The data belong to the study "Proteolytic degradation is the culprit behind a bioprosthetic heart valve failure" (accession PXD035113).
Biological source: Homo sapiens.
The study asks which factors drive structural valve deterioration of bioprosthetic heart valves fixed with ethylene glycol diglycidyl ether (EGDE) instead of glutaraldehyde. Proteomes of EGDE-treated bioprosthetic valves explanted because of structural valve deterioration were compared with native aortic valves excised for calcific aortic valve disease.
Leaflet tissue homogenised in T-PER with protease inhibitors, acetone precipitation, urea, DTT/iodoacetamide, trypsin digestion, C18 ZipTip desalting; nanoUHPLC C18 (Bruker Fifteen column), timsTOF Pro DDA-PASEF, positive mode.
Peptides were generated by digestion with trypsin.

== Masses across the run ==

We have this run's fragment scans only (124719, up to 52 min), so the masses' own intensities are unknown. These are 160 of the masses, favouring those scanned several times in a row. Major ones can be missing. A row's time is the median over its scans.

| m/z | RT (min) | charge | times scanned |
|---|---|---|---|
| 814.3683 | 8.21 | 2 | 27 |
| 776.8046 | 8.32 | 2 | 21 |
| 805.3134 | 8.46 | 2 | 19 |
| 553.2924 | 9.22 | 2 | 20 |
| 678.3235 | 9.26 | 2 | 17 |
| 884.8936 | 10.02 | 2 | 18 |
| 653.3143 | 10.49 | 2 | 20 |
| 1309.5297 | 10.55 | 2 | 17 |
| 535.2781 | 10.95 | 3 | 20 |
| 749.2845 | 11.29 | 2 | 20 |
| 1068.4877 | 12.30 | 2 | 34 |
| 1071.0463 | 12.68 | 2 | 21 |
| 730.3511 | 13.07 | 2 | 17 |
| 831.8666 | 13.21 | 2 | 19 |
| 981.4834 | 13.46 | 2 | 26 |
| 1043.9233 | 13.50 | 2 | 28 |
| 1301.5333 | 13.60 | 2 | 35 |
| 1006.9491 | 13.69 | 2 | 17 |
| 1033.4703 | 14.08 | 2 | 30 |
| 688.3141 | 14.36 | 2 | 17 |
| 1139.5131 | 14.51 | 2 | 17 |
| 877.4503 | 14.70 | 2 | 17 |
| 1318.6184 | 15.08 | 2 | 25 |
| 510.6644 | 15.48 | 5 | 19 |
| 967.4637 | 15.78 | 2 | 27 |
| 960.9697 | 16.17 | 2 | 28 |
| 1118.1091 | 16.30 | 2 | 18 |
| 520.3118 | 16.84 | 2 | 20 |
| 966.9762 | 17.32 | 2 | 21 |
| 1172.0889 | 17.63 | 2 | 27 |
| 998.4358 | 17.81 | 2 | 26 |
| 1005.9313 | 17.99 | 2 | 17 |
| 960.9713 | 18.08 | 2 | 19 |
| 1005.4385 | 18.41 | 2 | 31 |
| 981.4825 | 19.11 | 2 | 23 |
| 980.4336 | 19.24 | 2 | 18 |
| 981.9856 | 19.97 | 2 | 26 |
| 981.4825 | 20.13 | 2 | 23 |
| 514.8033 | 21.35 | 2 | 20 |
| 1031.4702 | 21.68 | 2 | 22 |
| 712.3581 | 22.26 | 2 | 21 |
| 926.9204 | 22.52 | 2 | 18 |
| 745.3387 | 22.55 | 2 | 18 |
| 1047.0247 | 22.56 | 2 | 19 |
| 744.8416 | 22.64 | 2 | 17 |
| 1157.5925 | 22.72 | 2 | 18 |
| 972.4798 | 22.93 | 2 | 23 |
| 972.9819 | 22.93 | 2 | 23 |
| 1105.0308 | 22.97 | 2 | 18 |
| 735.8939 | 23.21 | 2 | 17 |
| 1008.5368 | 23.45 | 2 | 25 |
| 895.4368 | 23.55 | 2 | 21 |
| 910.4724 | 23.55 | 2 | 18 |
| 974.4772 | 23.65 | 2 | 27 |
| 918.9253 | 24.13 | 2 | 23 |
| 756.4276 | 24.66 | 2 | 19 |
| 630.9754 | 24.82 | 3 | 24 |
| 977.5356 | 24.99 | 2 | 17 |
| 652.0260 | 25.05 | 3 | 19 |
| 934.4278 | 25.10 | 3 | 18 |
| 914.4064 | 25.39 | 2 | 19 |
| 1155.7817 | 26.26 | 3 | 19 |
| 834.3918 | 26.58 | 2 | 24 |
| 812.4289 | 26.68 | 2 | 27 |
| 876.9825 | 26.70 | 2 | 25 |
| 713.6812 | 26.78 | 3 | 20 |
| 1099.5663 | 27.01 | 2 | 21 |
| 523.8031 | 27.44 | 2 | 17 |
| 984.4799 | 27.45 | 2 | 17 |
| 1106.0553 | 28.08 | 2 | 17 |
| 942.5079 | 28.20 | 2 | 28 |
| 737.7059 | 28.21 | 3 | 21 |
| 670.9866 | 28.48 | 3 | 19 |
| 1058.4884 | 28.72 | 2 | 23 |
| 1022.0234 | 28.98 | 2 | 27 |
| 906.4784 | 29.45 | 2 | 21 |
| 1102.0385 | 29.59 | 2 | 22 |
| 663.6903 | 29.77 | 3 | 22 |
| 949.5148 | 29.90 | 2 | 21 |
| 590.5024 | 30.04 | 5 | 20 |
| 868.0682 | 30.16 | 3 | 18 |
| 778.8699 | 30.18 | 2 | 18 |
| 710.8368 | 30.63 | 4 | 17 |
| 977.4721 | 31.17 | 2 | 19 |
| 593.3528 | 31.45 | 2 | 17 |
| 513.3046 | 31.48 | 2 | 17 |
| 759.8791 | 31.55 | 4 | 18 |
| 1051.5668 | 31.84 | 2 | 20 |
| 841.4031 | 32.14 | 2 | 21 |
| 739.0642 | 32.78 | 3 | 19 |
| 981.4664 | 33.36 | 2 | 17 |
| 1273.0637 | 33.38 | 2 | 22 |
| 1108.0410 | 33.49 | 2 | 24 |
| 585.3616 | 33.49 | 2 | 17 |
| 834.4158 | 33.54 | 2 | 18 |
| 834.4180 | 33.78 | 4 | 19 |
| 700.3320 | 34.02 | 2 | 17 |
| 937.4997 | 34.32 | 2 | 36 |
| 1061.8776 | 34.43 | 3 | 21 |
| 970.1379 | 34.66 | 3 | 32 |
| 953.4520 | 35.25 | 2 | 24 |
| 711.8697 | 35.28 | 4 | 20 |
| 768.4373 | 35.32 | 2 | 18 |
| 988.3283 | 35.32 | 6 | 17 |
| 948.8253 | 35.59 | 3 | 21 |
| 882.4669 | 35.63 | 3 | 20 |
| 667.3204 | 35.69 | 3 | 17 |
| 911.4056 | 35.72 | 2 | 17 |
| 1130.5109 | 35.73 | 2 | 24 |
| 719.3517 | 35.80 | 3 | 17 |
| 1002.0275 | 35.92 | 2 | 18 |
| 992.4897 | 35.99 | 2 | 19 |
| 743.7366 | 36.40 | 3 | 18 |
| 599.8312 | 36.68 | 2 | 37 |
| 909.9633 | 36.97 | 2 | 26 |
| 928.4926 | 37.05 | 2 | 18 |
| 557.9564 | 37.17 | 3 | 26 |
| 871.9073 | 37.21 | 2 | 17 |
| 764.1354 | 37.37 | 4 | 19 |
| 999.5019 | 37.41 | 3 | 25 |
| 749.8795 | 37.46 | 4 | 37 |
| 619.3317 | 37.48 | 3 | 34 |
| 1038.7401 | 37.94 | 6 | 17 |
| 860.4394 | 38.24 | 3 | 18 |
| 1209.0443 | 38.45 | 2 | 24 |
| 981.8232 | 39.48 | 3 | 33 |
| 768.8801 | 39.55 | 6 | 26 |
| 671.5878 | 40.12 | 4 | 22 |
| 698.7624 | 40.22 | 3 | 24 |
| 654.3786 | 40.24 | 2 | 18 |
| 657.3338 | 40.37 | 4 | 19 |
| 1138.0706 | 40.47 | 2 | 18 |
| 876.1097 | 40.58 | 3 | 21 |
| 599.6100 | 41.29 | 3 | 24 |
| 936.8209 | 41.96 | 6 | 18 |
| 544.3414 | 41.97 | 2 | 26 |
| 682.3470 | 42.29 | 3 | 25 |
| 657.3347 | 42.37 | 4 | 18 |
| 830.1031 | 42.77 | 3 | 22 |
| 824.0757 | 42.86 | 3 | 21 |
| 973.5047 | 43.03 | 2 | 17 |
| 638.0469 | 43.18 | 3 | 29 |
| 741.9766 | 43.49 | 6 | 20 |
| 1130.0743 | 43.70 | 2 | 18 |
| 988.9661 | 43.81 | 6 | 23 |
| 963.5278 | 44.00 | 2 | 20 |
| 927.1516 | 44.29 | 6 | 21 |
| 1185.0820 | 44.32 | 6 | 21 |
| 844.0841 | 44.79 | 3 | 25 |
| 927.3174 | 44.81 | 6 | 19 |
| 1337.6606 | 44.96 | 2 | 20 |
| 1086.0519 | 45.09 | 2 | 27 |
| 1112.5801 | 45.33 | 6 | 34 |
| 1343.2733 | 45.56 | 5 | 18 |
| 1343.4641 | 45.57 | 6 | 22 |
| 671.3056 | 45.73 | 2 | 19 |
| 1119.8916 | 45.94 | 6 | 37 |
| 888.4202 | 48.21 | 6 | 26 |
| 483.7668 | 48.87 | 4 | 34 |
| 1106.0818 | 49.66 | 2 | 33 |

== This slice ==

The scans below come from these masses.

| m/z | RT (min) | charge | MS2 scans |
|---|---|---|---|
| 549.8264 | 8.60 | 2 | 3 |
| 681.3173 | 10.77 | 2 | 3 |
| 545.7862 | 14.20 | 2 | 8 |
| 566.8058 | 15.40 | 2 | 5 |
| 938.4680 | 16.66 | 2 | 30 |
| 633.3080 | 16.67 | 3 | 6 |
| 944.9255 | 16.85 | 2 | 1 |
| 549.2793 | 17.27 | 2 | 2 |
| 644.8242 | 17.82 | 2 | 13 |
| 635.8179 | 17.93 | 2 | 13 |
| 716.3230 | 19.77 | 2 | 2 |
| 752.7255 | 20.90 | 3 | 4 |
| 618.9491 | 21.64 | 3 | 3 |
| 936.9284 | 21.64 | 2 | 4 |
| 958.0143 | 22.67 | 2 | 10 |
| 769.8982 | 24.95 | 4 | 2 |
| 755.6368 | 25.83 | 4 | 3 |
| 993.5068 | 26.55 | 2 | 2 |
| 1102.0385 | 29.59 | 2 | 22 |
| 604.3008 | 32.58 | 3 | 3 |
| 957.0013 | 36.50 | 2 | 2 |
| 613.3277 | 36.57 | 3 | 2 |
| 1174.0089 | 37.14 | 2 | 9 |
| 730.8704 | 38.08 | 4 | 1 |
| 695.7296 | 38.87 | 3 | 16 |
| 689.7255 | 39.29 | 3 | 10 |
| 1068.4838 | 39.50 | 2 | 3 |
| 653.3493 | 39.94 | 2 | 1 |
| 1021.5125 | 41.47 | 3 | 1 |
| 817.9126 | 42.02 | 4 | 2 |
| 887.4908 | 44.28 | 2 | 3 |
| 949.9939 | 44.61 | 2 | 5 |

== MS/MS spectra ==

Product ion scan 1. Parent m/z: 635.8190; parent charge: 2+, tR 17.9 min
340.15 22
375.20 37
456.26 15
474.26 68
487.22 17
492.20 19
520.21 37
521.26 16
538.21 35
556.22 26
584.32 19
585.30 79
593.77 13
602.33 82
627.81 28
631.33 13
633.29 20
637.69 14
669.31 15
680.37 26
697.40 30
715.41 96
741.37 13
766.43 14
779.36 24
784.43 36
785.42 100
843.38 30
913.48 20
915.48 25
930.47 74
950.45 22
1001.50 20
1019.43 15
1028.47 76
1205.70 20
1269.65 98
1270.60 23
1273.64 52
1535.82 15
Peaks accounted for: y3 +AER = 375.20 | y4 +V = 474.26 | y5 +Q = 602.33 | y6 +L = 715.41 | y7 +S[Dehydrated] = 784.43 | y8 +E = 913.48 | b5 = 556.22 | b6 +L = 669.31 | y4-18 = 456.26 | y5-18 = 584.32 | y5-17 = 585.30 | y6-18 = 697.40 | y7-18 = 766.43 | b3-18 = 340.15 | b5-18 = 538.21 | b7-18 = 779.36 | b9-17 = 950.45
Putative IDs:
* ELDES[Dehydrated]LQVAER, probability 0.90

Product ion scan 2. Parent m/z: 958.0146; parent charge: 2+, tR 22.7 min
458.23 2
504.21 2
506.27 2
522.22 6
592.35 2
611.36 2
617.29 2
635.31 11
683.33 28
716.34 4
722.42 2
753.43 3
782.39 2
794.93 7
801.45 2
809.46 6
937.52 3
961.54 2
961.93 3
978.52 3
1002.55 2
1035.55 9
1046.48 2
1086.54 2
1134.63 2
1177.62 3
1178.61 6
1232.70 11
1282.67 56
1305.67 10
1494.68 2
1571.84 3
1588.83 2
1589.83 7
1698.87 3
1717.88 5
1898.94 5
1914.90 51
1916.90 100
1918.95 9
Peaks accounted for: y6 = 683.33 | y7 +V = 782.39 | y9 +PV = 978.52 | y10 +G = 1035.55 | y12 +AA = 1177.62 | y14 +GA = 1305.67 | y17 +PSV = 1588.83 | y17^2 = 794.93 | b9 = 809.46 | b11 +AG = 937.52 | b14 +PVV = 1232.70 | y18-18 = 1698.87 | b6-18 = 592.35
Putative IDs:
* VVQPSVGAAAGPVVPPC[Carbamidomethyl]PGR, probability 0.90

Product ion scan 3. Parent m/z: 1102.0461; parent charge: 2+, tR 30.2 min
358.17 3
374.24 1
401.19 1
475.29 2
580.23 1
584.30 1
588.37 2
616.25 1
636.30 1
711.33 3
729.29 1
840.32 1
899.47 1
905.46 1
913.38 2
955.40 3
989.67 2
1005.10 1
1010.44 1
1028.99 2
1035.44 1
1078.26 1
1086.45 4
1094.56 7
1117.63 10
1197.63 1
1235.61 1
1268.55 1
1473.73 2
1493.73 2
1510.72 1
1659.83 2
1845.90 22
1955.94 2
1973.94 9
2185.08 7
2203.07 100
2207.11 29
Peaks accounted for: y3 +QVK = 374.24 | y4 +T = 475.29 | y5 +L = 588.37 | y10 = 1117.63 | y16 = 1845.90 | y17 +Q = 1973.94 | b3 +TQQ = 358.17 | b6 +PQQ = 711.33 | b8 +DE = 955.40 | b9 +M = 1086.45 | y17-18 = 1955.94 | parent = 2203.07 | PQQDEM internal = 729.29
Putative IDs:
* TQQPQQDEMPSPTFLTQVK, probability 0.90

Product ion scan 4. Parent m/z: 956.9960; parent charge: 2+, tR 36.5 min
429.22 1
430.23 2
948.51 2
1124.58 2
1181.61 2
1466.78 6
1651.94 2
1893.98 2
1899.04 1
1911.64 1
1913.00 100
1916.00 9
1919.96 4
Peaks accounted for: y12 = 1466.78 | b9 = 1181.61 | b3-18 = 429.22 | parent = 1913.00
Putative IDs:
* [Carbamidomethyl]-FNKPFVFLMIEQNTK, probability 0.20
* FNK[Carbamidomethyl]PFVFLMIEQNTK, probability 0.15
The doubt is over which residue is modified.

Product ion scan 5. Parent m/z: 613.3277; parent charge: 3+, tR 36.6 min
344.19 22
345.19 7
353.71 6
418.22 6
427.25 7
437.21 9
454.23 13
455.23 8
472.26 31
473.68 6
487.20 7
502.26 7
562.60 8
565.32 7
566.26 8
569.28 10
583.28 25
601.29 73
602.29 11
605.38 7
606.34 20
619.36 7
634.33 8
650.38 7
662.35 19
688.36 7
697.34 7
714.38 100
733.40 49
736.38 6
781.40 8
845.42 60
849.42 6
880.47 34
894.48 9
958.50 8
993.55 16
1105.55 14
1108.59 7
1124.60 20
Peaks accounted for: y3 +NT[Dehydrated]K = 344.19 | y5 +EQ = 601.29 | y6 +I = 714.38 | y7 +M = 845.42 | y8 +L = 958.50 | b5 = 634.33 | b6 +V = 733.40 | b7 +F = 880.47 | b8 +L = 993.55 | b9 +M = 1124.60 | y4-18 = 454.23 | y4-17 = 455.23 | y5-18 = 583.28 | y6-17 = 697.34
Putative IDs:
* FNKPFVFLMIEQNT[Dehydrated]K, probability 0.85

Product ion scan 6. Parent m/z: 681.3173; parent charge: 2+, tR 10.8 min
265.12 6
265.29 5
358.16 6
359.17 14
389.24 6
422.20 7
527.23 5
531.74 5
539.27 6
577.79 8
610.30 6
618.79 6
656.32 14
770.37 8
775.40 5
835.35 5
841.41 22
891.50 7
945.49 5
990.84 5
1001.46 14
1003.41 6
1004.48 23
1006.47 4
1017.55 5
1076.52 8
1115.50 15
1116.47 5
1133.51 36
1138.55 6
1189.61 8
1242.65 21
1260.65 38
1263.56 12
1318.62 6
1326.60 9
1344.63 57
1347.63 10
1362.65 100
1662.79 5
Peaks accounted for: y5 = 656.32 | y6 +N = 770.37 | y7 +A = 841.41 | y8 +Y = 1004.48 | y9 +E = 1133.51 | b3 +VEE = 358.16 | b8 = 1003.41 | b9 +L = 1116.47 | y9-18 = 1115.50
Putative IDs:
* VEEYANC[Carbamidomethyl]HLAR, probability 0.99

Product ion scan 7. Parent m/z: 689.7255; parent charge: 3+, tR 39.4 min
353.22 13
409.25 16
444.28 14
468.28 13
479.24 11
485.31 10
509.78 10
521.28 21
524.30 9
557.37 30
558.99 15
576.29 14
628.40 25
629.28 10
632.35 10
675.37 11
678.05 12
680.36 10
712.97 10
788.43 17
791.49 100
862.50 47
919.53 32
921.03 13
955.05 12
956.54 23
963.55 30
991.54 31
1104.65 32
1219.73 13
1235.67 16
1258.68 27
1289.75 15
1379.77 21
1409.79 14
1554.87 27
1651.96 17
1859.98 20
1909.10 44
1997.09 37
Peaks accounted for: y4 = 444.28 | y5 +L = 557.37 | y6 +A = 628.40 | y8 +AY = 862.50 | y9 +T = 963.55 | y13 = 1289.75 | y16 +GAH = 1554.87 | y19^2 +GLL = 919.53 | y20 +A = 1909.10 | y20^2 = 955.05 | b12 = 991.54 | y14-17 = 1409.79 | b15-18 = 1258.68
Putative IDs:
* ASAGLLGAHAAAITAYALT[Dehydrated]LTK, probability 0.20
* ASAGLLGAHAAAITAYALTLT[Dehydrated]K, probability 0.20
The doubt is over which residue is modified.

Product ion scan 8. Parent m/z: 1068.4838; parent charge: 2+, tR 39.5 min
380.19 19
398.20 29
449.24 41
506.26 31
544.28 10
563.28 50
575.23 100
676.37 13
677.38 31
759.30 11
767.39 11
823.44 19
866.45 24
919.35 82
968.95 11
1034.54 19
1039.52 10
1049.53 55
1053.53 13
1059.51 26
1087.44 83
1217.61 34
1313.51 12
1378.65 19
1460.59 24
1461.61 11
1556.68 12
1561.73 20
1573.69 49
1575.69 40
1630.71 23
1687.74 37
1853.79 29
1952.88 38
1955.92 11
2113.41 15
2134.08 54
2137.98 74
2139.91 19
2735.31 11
Peaks accounted for: y4 = 449.24 | y5 +G = 506.26 | y6 +G = 563.28 | y7 +L = 676.37 | y8 +F = 823.44 | y10 +PE = 1049.53 | y12 +PA = 1217.61 | y15 +PSC[Carbamidomethyl] = 1561.73 | b5 = 575.23 | b7 +PS = 759.30 | b8 +C[Carbamidomethyl] = 919.35 | b10 +PA = 1087.44 | b12 +PE = 1313.51 | b13 +F = 1460.59 | b14 +L = 1573.69 | b15 +G = 1630.71 | b16 +G = 1687.74 | b18-18 = 1853.79 | b19-18 = 1952.88 | PEFLG internal = 544.28
Putative IDs:
* YGPPC[Carbamidomethyl]PSC[Carbamidomethyl]PAPEFLGGPSVF, probability 0.90

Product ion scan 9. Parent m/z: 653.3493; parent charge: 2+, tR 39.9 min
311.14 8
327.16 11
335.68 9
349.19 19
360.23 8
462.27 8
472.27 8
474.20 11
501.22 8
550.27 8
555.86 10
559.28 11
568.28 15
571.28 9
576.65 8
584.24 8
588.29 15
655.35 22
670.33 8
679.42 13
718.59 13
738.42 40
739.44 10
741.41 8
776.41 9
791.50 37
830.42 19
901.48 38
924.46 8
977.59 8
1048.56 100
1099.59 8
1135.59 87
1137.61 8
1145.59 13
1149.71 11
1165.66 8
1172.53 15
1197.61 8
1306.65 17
Peaks accounted for: y3 +MAK = 349.19 | y4 +I = 462.27 | y6 +YL = 738.42 | y7 +Y = 901.48 | y8 +F = 1048.56 | y9 +S = 1135.59 | b4 = 568.28 | b4-18 = 550.27
Putative IDs:
* [Carbamidomethyl]-LSFYYLIMAK, probability 0.85

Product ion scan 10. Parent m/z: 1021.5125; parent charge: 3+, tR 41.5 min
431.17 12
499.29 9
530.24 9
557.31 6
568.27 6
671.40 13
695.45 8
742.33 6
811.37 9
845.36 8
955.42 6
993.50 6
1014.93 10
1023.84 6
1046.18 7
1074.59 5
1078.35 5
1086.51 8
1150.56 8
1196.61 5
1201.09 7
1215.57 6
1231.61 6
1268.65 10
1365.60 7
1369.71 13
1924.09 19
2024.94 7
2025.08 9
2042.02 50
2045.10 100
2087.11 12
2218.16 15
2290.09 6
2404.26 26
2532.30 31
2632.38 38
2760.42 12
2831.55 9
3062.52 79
Peaks accounted for: y18 = 1924.09 | y19 +Y = 2087.11 | y20 +M = 2218.16 | y21 +W = 2404.26 | y23 +VE = 2632.38 | y25 +GA = 2760.42 | b5 = 431.17 | b6 +V = 530.24 | b8 +EW = 845.36 | parent = 3062.52
Putative IDs:
* C[Carbamidomethyl]AAGAVEWMYPTGALIVNLRPNTFSPAR, probability 0.90

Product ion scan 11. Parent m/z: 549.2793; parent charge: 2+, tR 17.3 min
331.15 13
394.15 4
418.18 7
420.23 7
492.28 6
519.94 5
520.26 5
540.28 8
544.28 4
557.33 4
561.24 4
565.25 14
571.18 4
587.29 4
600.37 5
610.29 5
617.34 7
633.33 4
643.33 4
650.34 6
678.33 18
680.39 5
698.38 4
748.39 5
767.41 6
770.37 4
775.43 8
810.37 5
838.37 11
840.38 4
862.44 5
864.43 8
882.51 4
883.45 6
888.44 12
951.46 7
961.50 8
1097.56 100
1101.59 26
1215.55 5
Peaks accounted for: -
Putative IDs: no confident match

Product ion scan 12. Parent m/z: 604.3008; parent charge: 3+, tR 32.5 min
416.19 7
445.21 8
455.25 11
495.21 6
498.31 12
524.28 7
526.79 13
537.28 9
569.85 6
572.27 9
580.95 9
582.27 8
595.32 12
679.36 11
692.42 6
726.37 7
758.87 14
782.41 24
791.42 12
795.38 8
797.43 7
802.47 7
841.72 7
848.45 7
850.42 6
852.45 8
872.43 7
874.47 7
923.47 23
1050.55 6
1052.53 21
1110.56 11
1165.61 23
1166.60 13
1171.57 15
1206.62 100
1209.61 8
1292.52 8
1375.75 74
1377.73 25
Peaks accounted for: y5 = 692.42 | y6 +C[Carbamidomethyl] = 852.45 | y7 +A = 923.47 | y8 +E = 1052.53 | y9 +L = 1165.61 | y11 +PL = 1375.75 | y13^2 +TS = 782.41 | y11-18^2 = 679.36
Putative IDs:
* C[Carbamidomethyl]STSPLLEAC[Carbamidomethyl]EFLRK, probability 0.90

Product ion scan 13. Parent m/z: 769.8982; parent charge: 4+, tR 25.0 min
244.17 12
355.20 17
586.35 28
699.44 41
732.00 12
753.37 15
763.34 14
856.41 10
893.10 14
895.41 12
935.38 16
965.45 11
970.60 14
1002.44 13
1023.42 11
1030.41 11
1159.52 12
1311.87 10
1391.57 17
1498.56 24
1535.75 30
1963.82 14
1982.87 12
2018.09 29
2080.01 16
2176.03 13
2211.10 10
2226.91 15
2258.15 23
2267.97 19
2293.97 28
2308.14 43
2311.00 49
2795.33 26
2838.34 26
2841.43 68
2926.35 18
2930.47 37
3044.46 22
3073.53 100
Peaks accounted for: y2 +PK = 244.17 | y5 +TIQ = 586.35 | y6 +L = 699.44 | y9 +SAI = 970.60 | b9 = 1002.44 | b19^3 = 732.00 | b26 = 2930.47 | y3-17 = 355.20
Putative IDs:
* FSYSSGHVHLSSENK[Carbamidomethyl]FQNSAILTIQPK, probability 0.20
* FSYSSGHVHLSSE[Carbamidomethyl]NKFQNSAILTIQPK, probability 0.10
The doubt is over which residue is modified.

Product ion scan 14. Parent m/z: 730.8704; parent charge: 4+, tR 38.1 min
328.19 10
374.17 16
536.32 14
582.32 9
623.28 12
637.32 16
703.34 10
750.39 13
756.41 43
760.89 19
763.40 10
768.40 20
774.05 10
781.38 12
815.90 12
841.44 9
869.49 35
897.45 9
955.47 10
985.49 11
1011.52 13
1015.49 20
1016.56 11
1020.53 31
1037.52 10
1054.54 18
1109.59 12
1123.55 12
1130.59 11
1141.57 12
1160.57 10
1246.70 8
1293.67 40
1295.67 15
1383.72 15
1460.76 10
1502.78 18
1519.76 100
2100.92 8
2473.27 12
Peaks accounted for: y4 = 536.32 | y6 +GY = 756.41 | y7 +I = 869.49 | y8 +F = 1016.56 | y10 +YN = 1293.67 | y12 +PE = 1519.76 | y11-17^2 = 703.34 | y13-18^2 = 815.90 | b3-18 = 374.17 | b8-18 = 955.47 | b9-18 = 1054.54 | b10-18 = 1141.57
Putative IDs:
* EYVLPHFSVSIEPEYNFIGYKNFK, probability 0.90

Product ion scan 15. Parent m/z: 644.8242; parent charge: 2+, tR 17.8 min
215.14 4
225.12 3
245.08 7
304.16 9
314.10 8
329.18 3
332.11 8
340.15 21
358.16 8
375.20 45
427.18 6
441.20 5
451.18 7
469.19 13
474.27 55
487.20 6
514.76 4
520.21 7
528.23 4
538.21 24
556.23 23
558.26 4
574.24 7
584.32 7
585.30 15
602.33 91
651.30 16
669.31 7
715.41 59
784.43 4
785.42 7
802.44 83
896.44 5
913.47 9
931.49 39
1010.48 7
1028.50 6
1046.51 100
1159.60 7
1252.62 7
Compared with scan 1, the neutral mass is about 18.01 Da heavier. Recurring here: that scan's y3, y4, y5 and y6. Shifted by that mass: that scan's b5 to 574.24, y7 to 802.44, y8 to 931.49.
Peaks accounted for: y2 +ER = 304.16 | y3 +A = 375.20 | y4 +V = 474.27 | y5 +Q = 602.33 | y6 +L = 715.41 | y7 +S = 802.44 | y8 +E = 931.49 | y9 +D = 1046.51 | y10 +L = 1159.60 | b3 +ELD = 358.16 | b4 +E = 487.20 | b5 +S = 574.24 | y5-18 = 584.32 | y5-17 = 585.30 | y7-18 = 784.43 | y7-17 = 785.42 | y8-18 = 913.47 | y9-18 = 1028.50 | y9-18^2 = 514.76 | b2-18 = 225.12 | b3-18 = 340.15 | b4-18 = 469.19 | b5-18 = 556.23 | b6-18 = 669.31 | b8-18 = 896.44 | a2 = 215.14 | DE internal = 245.08 | DES-18 internal = 314.10 | SLQ internal = 329.18 | DES internal = 332.11
Putative IDs:
* ELDESLQVAER, probability 0.99

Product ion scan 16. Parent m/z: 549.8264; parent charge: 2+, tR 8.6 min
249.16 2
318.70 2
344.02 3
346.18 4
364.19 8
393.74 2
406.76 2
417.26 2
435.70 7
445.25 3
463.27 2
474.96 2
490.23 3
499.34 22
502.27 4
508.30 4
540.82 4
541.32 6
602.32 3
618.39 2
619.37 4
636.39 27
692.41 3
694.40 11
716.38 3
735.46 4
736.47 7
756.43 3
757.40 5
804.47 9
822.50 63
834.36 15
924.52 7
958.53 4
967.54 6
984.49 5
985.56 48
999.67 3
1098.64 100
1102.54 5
Peaks accounted for: y4 = 499.34 | y5 +H = 636.39 | y5^2 = 318.70 | y6 +V = 735.46 | y7 +S = 822.50 | y8 +Y = 985.56 | b3 +LYS = 364.19 | b6 +VHR = 756.43 | y5-17 = 619.37 | y8-18 = 967.54 | b3-18 = 346.18 | b4-18 = 445.25 | a2 = 249.16 | parent-18^2 = 540.82 | parent-17^2 = 541.32 | parent = 1098.64
Putative IDs:
* LYSVHRPVK, probability 0.99

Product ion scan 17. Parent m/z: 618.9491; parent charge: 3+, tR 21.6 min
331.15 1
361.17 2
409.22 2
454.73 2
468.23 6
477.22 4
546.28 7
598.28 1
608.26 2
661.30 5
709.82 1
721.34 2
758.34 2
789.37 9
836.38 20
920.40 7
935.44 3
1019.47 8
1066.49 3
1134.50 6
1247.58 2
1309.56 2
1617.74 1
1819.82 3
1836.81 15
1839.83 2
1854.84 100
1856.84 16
Peaks accounted for: y3 +FSR = 409.22 | y4 +H = 546.28 | y5 +D = 661.30 | y5^2 = 331.15 | y6 +Q = 789.37 | y7 +M = 920.40 | y8 +V = 1019.47 | y9 +D = 1134.50 | y10 +L = 1247.58 | y12^2 +HM = 758.34 | b4 = 477.22 | b5 +M = 608.26 | b6 +L = 721.34 | b6^2 = 361.17 | b7 +D = 836.38 | b8 +V = 935.44 | b8^2 = 468.23 | b9 +M = 1066.49 | b11 +QD = 1309.56 | parent = 1854.84
Putative IDs:
* QQT[Dehydrated]HMLDVMQDHFSR, probability 0.85

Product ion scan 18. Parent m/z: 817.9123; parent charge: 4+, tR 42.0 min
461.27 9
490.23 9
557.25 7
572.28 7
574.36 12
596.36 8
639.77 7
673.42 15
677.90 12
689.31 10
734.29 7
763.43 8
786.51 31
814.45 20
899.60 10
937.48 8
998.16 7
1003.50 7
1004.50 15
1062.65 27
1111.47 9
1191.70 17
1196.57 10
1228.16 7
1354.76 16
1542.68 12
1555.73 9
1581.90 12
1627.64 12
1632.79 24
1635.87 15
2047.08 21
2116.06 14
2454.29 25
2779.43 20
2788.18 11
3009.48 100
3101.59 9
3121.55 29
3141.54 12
Peaks accounted for: y4 = 461.27 | y5 +I = 574.36 | y6 +V = 673.42 | y7 +L = 786.51 | y8 +I = 899.60 | y9 +Y = 1062.65 | y10 +E = 1191.70 | y10^2 = 596.36 | y11 +Y = 1354.76 | y11^2 = 677.90 | y14 +GGI = 1581.90 | y25 = 2779.43 | y27^3 +ND = 1003.50 | y28 +I = 3121.55 | b4 = 490.23 | b9 = 1111.47
Putative IDs:
* FINDYGTHYITSGSMGGIYEYILVIDKAK, probability 0.90

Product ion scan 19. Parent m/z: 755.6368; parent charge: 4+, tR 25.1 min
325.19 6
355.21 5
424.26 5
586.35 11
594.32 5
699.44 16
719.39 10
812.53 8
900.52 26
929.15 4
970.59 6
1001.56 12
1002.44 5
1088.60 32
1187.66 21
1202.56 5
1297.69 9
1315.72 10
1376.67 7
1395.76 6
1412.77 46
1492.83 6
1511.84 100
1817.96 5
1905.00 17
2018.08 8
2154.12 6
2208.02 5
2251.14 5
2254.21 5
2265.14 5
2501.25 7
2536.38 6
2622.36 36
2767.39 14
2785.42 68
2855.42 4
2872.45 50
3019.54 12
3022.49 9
Peaks accounted for: y5 = 586.35 | y6 +L = 699.44 | y7 +I = 812.53 | y9 +SA = 970.59 | y16 = 1817.96 | y17 +S = 1905.00 | y18 +L = 2018.08 | y20 +VH = 2254.21 | y24 = 2622.36 | y25 +Y = 2785.42 | y25^3 = 929.15 | y26 +S = 2872.45 | b9 = 1002.44 | b11 +LS = 1202.56 | b20 = 2208.02 | y25-18 = 2767.39 | b26-18 = 2855.42
Putative IDs:
* FSYSSGHVHLSSENKFQNSAILTIQPK, probability 0.90
Another precursor seems to contribute: VPQVSTPTLVEVSR (2+), giving b4 = 424.26 | y8 = 900.52 | y9 = 1001.56 | y10 = 1088.60 | y11 = 1187.66 | y12 = 1315.72 | y13 = 1412.77

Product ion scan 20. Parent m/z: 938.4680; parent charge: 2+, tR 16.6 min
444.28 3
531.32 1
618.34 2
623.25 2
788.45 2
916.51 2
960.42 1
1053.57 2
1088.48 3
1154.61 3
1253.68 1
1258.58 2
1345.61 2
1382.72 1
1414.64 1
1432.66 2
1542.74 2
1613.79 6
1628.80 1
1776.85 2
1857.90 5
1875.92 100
Peaks accounted for: y4 = 444.28 | y5 +S = 531.32 | y6 +S = 618.34 | y8 +GL = 788.45 | y9 +Q = 916.51 | y10 +H = 1053.57 | y11 +T = 1154.61 | y12 +V = 1253.68 | y13 +E = 1382.72 | y14 +C[Carbamidomethyl] = 1542.74 | y15 +A = 1613.79 | y16 +Y = 1776.85 | b5 = 623.25 | b8 +VTH = 960.42 | b9 +Q = 1088.48 | b11 +GL = 1258.58 | b12 +S = 1345.61 | b13 +S = 1432.66 | b13-18 = 1414.64 | parent = 1875.92
Putative IDs:
* VYAC[Carbamidomethyl]EVTHQGLSSPVTK, probability 0.99

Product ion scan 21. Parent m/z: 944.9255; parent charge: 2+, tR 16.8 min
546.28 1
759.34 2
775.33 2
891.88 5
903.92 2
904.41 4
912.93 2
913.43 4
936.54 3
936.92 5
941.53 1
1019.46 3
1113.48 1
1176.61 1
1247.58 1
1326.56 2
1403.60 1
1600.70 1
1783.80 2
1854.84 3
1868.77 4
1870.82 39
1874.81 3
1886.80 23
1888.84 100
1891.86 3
Relative to scan 17, the neutral mass is about 34.01 Da heavier. The peaks in common include scan 17's y4, y8 and y10.
Peaks accounted for: y4 = 546.28 | y8 = 1019.46 | y10 +LD = 1247.58 | b11-17 = 1326.56 | parent = 1888.84
Putative IDs:
* QQTHM[Oxidation]LDVMQDHFSR, probability 0.60

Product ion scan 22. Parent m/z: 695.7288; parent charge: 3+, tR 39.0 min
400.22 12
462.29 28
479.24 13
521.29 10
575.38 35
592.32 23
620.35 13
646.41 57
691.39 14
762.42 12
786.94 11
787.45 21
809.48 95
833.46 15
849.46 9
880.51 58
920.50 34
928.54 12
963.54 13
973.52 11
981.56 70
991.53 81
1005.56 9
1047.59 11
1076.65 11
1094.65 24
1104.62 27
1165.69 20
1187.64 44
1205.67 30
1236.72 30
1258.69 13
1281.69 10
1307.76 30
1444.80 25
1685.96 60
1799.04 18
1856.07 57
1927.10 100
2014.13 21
Peaks accounted for: y4 = 462.29 | y5 +L = 575.38 | y6 +A = 646.41 | y7 +Y = 809.48 | y8 +A = 880.51 | y9 +T = 981.56 | y10 +I = 1094.65 | y11 +A = 1165.69 | y12 +A = 1236.72 | y13 +A = 1307.76 | y14 +H = 1444.80 | y16^2 +GA = 786.94 | y17 +L = 1685.96 | y18 +L = 1799.04 | y19 +G = 1856.07 | y19^2 = 928.54 | y20 +A = 1927.10 | y21 +S = 2014.13 | b5 = 400.22 | b10 = 849.46 | b11 +A = 920.50 | b12 +A = 991.53 | b13 +I = 1104.62 | b14 +T = 1205.67 | y10-18 = 1076.65 | b12-18 = 973.52 | b15-18 = 1258.69 | a12 = 963.54 | y16^2 iso1 = 787.45
Putative IDs:
* ASAGLLGAHAAAITAYALTLTK, probability 0.99

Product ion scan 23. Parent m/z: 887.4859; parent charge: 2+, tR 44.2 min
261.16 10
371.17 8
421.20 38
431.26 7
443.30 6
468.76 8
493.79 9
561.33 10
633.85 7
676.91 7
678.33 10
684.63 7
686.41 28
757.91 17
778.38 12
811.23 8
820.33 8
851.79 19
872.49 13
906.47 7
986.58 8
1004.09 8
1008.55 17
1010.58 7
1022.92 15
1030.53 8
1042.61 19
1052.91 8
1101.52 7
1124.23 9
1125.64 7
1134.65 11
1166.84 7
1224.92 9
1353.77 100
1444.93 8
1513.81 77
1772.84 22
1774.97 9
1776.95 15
Peaks accounted for: y6 = 686.41 | y7 +W = 872.49 | y9 +GL = 1042.61 | y12 +PLT = 1353.77 | y13 +C[Carbamidomethyl] = 1513.81 | b2 +FI = 261.16 | b3 +C[Carbamidomethyl] = 421.20 | y10-18 = 1125.64 | IC[Carbamidomethyl]P internal = 371.17
Putative IDs:
* FIC[Carbamidomethyl]PLTGLWPIN[Deamidated]TLK, probability 0.70

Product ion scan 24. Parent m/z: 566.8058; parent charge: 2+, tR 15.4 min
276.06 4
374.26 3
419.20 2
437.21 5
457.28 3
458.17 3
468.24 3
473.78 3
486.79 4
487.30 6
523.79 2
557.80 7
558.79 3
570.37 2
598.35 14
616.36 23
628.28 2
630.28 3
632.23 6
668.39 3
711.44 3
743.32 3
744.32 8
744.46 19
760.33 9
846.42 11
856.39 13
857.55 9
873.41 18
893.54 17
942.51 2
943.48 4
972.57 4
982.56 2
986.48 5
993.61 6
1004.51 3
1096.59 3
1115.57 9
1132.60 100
Peaks accounted for: y5 = 616.36 | y6 +K = 744.46 | y7 +L = 857.55 | y8 +D = 972.57 | y8^2 = 486.79 | b2 +C[Carbamidomethyl]D = 276.06 | b6 = 760.33 | b7 +L = 873.41 | b7^2 = 437.21 | y5-18 = 598.35 | b5-18 = 628.28 | b7-17 = 856.39 | parent-18^2 = 557.80 | parent = 1132.60
Putative IDs:
* C[Carbamidomethyl]DLKENLLK, probability 0.99

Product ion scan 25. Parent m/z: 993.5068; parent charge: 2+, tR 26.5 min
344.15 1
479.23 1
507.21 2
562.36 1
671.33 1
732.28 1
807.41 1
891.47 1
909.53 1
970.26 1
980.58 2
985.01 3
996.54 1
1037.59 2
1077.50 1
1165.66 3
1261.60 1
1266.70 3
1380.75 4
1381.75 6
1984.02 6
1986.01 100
Peaks accounted for: y5 = 562.36 | y8 +SLF = 909.53 | y9 +A = 980.58 | y10 +G = 1037.59 | y11 +Q = 1165.66 | y12 +T = 1266.70 | y13 +N = 1380.75 | b3 +LDD = 344.15 | b4 +Y = 507.21 | b10 = 1077.50 | parent-17^2 = 985.01 | parent = 1986.01 | y13 iso1 = 1381.75
Putative IDs:
* LDDYVNTQGASLFSVTKK, probability 0.90

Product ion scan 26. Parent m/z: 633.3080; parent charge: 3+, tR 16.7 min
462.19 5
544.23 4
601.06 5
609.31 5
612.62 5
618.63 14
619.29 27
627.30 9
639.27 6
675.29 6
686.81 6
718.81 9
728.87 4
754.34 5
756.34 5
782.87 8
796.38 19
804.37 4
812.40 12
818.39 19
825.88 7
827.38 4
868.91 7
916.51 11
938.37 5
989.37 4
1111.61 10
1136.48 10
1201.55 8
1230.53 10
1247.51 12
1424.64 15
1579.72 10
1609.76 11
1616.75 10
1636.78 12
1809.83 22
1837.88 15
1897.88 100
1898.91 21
Peaks accounted for: y9 = 916.51 | y14^2 = 782.87 | y15^2 +A = 818.39 | b15^2 = 825.88 | b12-18^2 = 675.29 | b13-18^2 = 718.81 | parent-18^3 = 627.30
Putative IDs:
* VYAC[Carbamidomethyl]EVTHQGLSSPVTK with a sodium ion in place of a proton (+21.982 Da) (unlocalised), probability 0.40

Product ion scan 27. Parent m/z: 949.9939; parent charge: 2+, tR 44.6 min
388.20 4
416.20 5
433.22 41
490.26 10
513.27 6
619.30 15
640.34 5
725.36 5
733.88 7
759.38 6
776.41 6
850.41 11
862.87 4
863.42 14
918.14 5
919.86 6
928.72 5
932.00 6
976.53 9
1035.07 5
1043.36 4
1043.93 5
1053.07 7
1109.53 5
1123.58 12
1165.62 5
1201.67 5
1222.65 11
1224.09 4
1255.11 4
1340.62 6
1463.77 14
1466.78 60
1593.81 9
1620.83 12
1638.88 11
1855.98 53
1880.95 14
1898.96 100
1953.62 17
Peaks accounted for: y4 = 490.26 | y5 +E = 619.30 | y7 +MI = 863.42 | y8 +L = 976.53 | y9 +F = 1123.58 | y10 +V = 1222.65 | y12 +PF = 1466.78 | y12^2 = 733.88 | b3 +FNK[Carbamyl] = 433.22 | b6 +PFV = 776.41 | y12-17^2 = 725.36 | y13-17 = 1620.83 | b6-17 = 759.38
Putative IDs:
* FNK[Carbamyl]PFVFLMIEQNTK, probability 0.50
* [Carbamyl]-FNKPFVFLMIEQNTK, probability 0.35
The doubt is over which residue is modified.

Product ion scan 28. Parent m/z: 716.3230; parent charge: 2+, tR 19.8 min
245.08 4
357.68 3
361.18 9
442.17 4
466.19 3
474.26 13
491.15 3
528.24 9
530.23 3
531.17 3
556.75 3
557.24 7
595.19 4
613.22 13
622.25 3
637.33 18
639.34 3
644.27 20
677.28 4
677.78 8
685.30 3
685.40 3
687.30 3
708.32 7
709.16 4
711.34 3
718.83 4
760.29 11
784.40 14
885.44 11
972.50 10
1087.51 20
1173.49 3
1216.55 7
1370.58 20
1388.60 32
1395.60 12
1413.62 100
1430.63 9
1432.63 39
Peaks accounted for: y3 +GER = 361.18 | y4 +L = 474.26 | y5 +Y = 637.33 | y6 +F = 784.40 | y7 +T = 885.44 | y9 +DS = 1087.51 | y10 +E = 1216.55
Putative IDs:
* QSEDSTFYLGER, probability 0.99

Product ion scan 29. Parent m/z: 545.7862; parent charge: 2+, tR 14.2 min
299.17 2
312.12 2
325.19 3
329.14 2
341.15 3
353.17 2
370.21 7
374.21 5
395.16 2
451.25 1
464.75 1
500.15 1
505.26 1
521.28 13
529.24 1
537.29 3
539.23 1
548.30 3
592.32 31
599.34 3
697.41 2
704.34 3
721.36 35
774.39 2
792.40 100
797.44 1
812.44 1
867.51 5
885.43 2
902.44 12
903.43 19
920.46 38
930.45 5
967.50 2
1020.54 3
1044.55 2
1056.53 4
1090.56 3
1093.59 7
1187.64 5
Peaks accounted for: y3 +QAR = 374.21 | y4 +F = 521.28 | y5 +A = 592.32 | y6 +E = 721.36 | y7 +A = 792.40 | y8 +Q = 920.46 | b2 +[Carbamidomethyl]-LQ = 299.17 | b3 +A = 370.21 | y6-17 = 704.34 | y7-18 = 774.39 | y8-18 = 902.44 | y8-17 = 903.43 | parent = 1090.56 | QAE internal = 329.14
Putative IDs:
* [Carbamidomethyl]-LQAEAFQAR, probability 0.85

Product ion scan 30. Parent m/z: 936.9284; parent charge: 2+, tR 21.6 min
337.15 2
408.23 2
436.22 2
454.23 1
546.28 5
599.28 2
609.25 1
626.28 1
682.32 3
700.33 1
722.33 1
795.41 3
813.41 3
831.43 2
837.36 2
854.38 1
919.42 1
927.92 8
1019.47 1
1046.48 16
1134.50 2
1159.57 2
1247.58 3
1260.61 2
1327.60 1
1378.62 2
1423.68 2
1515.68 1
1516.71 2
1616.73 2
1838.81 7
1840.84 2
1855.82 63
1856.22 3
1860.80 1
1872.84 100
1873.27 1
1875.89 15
Against scan 17, this peptide measures about 18.02 Da heavier. The peaks in common include scan 17's y4, y8, y9 and y10. Shifted by that mass: that scan's b5 to 626.28, b7 to 854.38, b11 to 1327.60.
Peaks accounted for: y4 = 546.28 | y8 = 1019.47 | y9 +D = 1134.50 | y10 +L = 1247.58 | y11 +M = 1378.62 | y12 +H = 1515.68 | y13 +T = 1616.73 | b5 = 626.28 | b7 +LD = 854.38 | b11 = 1327.60 | b5-17 = 609.25 | b6-17 = 722.33 | b7-17 = 837.36 | parent-18^2 = 927.92 | parent = 1872.84
Putative IDs:
* QQTHMLDVMQDHFSR, probability 0.90

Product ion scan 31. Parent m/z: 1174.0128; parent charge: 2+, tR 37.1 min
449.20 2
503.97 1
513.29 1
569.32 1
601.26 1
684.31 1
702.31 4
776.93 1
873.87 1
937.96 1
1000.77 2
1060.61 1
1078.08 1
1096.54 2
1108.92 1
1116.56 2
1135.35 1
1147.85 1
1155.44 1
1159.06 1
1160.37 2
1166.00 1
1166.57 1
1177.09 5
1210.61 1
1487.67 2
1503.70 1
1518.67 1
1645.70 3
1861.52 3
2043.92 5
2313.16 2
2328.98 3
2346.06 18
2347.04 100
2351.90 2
Peaks accounted for: y3 +C[Carbamidomethyl]NR = 449.20 | y13 = 1645.70 | y14^2 +T = 873.87 | y17 +PLS = 2043.92 | b6 = 601.26 | b7 +T = 702.31 | b7-18 = 684.31
Putative IDs:
* GMDPLSTPFDNEFYNGLC[Carbamidomethyl]NR, probability 0.60

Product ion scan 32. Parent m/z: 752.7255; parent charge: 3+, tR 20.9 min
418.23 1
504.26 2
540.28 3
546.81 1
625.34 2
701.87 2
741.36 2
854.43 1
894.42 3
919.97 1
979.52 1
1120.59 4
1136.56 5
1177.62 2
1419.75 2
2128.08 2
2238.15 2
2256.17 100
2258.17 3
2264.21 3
Peaks accounted for: y4 = 418.23 | y7 +HAD = 741.36 | y8 +L = 854.43 | y10^2 +PQ = 540.28 | y11 +G = 1136.56 | y12^2 +L = 625.34 | y14 +GI = 1419.75 | y20 = 2128.08 | b8 = 894.42 | b9^2 +I = 504.26 | b10 +L = 1120.59 | b11 +G = 1177.62 | b13^2 +PQ = 701.87 | b17^2 = 919.97 | parent = 2256.17
Putative IDs:
* KAEEEHLGILGPQLHADVGDK, probability 0.90

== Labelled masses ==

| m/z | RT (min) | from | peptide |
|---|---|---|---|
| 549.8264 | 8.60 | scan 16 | LYSVHRPVK |
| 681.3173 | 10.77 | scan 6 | VEEYANC[Carbamidomethyl]HLAR |
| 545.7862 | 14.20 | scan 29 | [Carbamidomethyl]-LQAEAFQAR |
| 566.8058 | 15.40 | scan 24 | C[Carbamidomethyl]DLKENLLK |
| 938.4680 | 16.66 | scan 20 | VYAC[Carbamidomethyl]EVTHQGLSSPVTK |
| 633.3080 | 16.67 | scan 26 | VYAC[Carbamidomethyl]EVTHQGLSSPVTK with a sodium ion in place of a proton (+21.982 Da); the site is not settled (only a guess) |
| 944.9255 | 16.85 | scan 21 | QQTHM[Oxidation]LDVMQDHFSR (uncertain) |
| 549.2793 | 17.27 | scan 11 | unknown |
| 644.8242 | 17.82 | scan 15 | ELDESLQVAER |
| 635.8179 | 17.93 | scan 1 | ELDES[Dehydrated]LQVAER |
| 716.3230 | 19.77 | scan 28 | QSEDSTFYLGER |
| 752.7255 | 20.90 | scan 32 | KAEEEHLGILGPQLHADVGDK |
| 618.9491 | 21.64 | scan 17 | QQT[Dehydrated]HMLDVMQDHFSR |
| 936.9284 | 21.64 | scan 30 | QQTHMLDVMQDHFSR |
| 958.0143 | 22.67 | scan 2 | VVQPSVGAAAGPVVPPC[Carbamidomethyl]PGR |
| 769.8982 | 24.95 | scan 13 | FSYSSGHVHLSSENK[Carbamidomethyl]FQNSAILTIQPK (only a guess) |
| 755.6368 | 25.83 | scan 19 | FSYSSGHVHLSSENKFQNSAILTIQPK |
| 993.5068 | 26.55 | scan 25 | LDDYVNTQGASLFSVTKK |
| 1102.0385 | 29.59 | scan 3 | TQQPQQDEMPSPTFLTQVK |
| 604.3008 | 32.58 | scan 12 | C[Carbamidomethyl]STSPLLEAC[Carbamidomethyl]EFLRK |
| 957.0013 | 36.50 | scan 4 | [Carbamidomethyl]-FNKPFVFLMIEQNTK (only a guess) |
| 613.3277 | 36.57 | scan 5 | FNKPFVFLMIEQNT[Dehydrated]K |
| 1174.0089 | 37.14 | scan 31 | GMDPLSTPFDNEFYNGLC[Carbamidomethyl]NR (uncertain) |
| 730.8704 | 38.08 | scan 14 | EYVLPHFSVSIEPEYNFIGYKNFK |
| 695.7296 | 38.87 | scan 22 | ASAGLLGAHAAAITAYALTLTK |
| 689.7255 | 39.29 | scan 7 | ASAGLLGAHAAAITAYALT[Dehydrated]LTK (only a guess) |
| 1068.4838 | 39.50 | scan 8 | YGPPC[Carbamidomethyl]PSC[Carbamidomethyl]PAPEFLGGPSVF |
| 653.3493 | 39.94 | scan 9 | [Carbamidomethyl]-LSFYYLIMAK |
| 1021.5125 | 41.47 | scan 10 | C[Carbamidomethyl]AAGAVEWMYPTGALIVNLRPNTFSPAR |
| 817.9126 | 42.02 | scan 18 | FINDYGTHYITSGSMGGIYEYILVIDKAK |
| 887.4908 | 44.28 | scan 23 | FIC[Carbamidomethyl]PLTGLWPIN[Deamidated]TLK (uncertain) |
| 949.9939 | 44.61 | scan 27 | FNK[Carbamyl]PFVFLMIEQNTK (site uncertain) |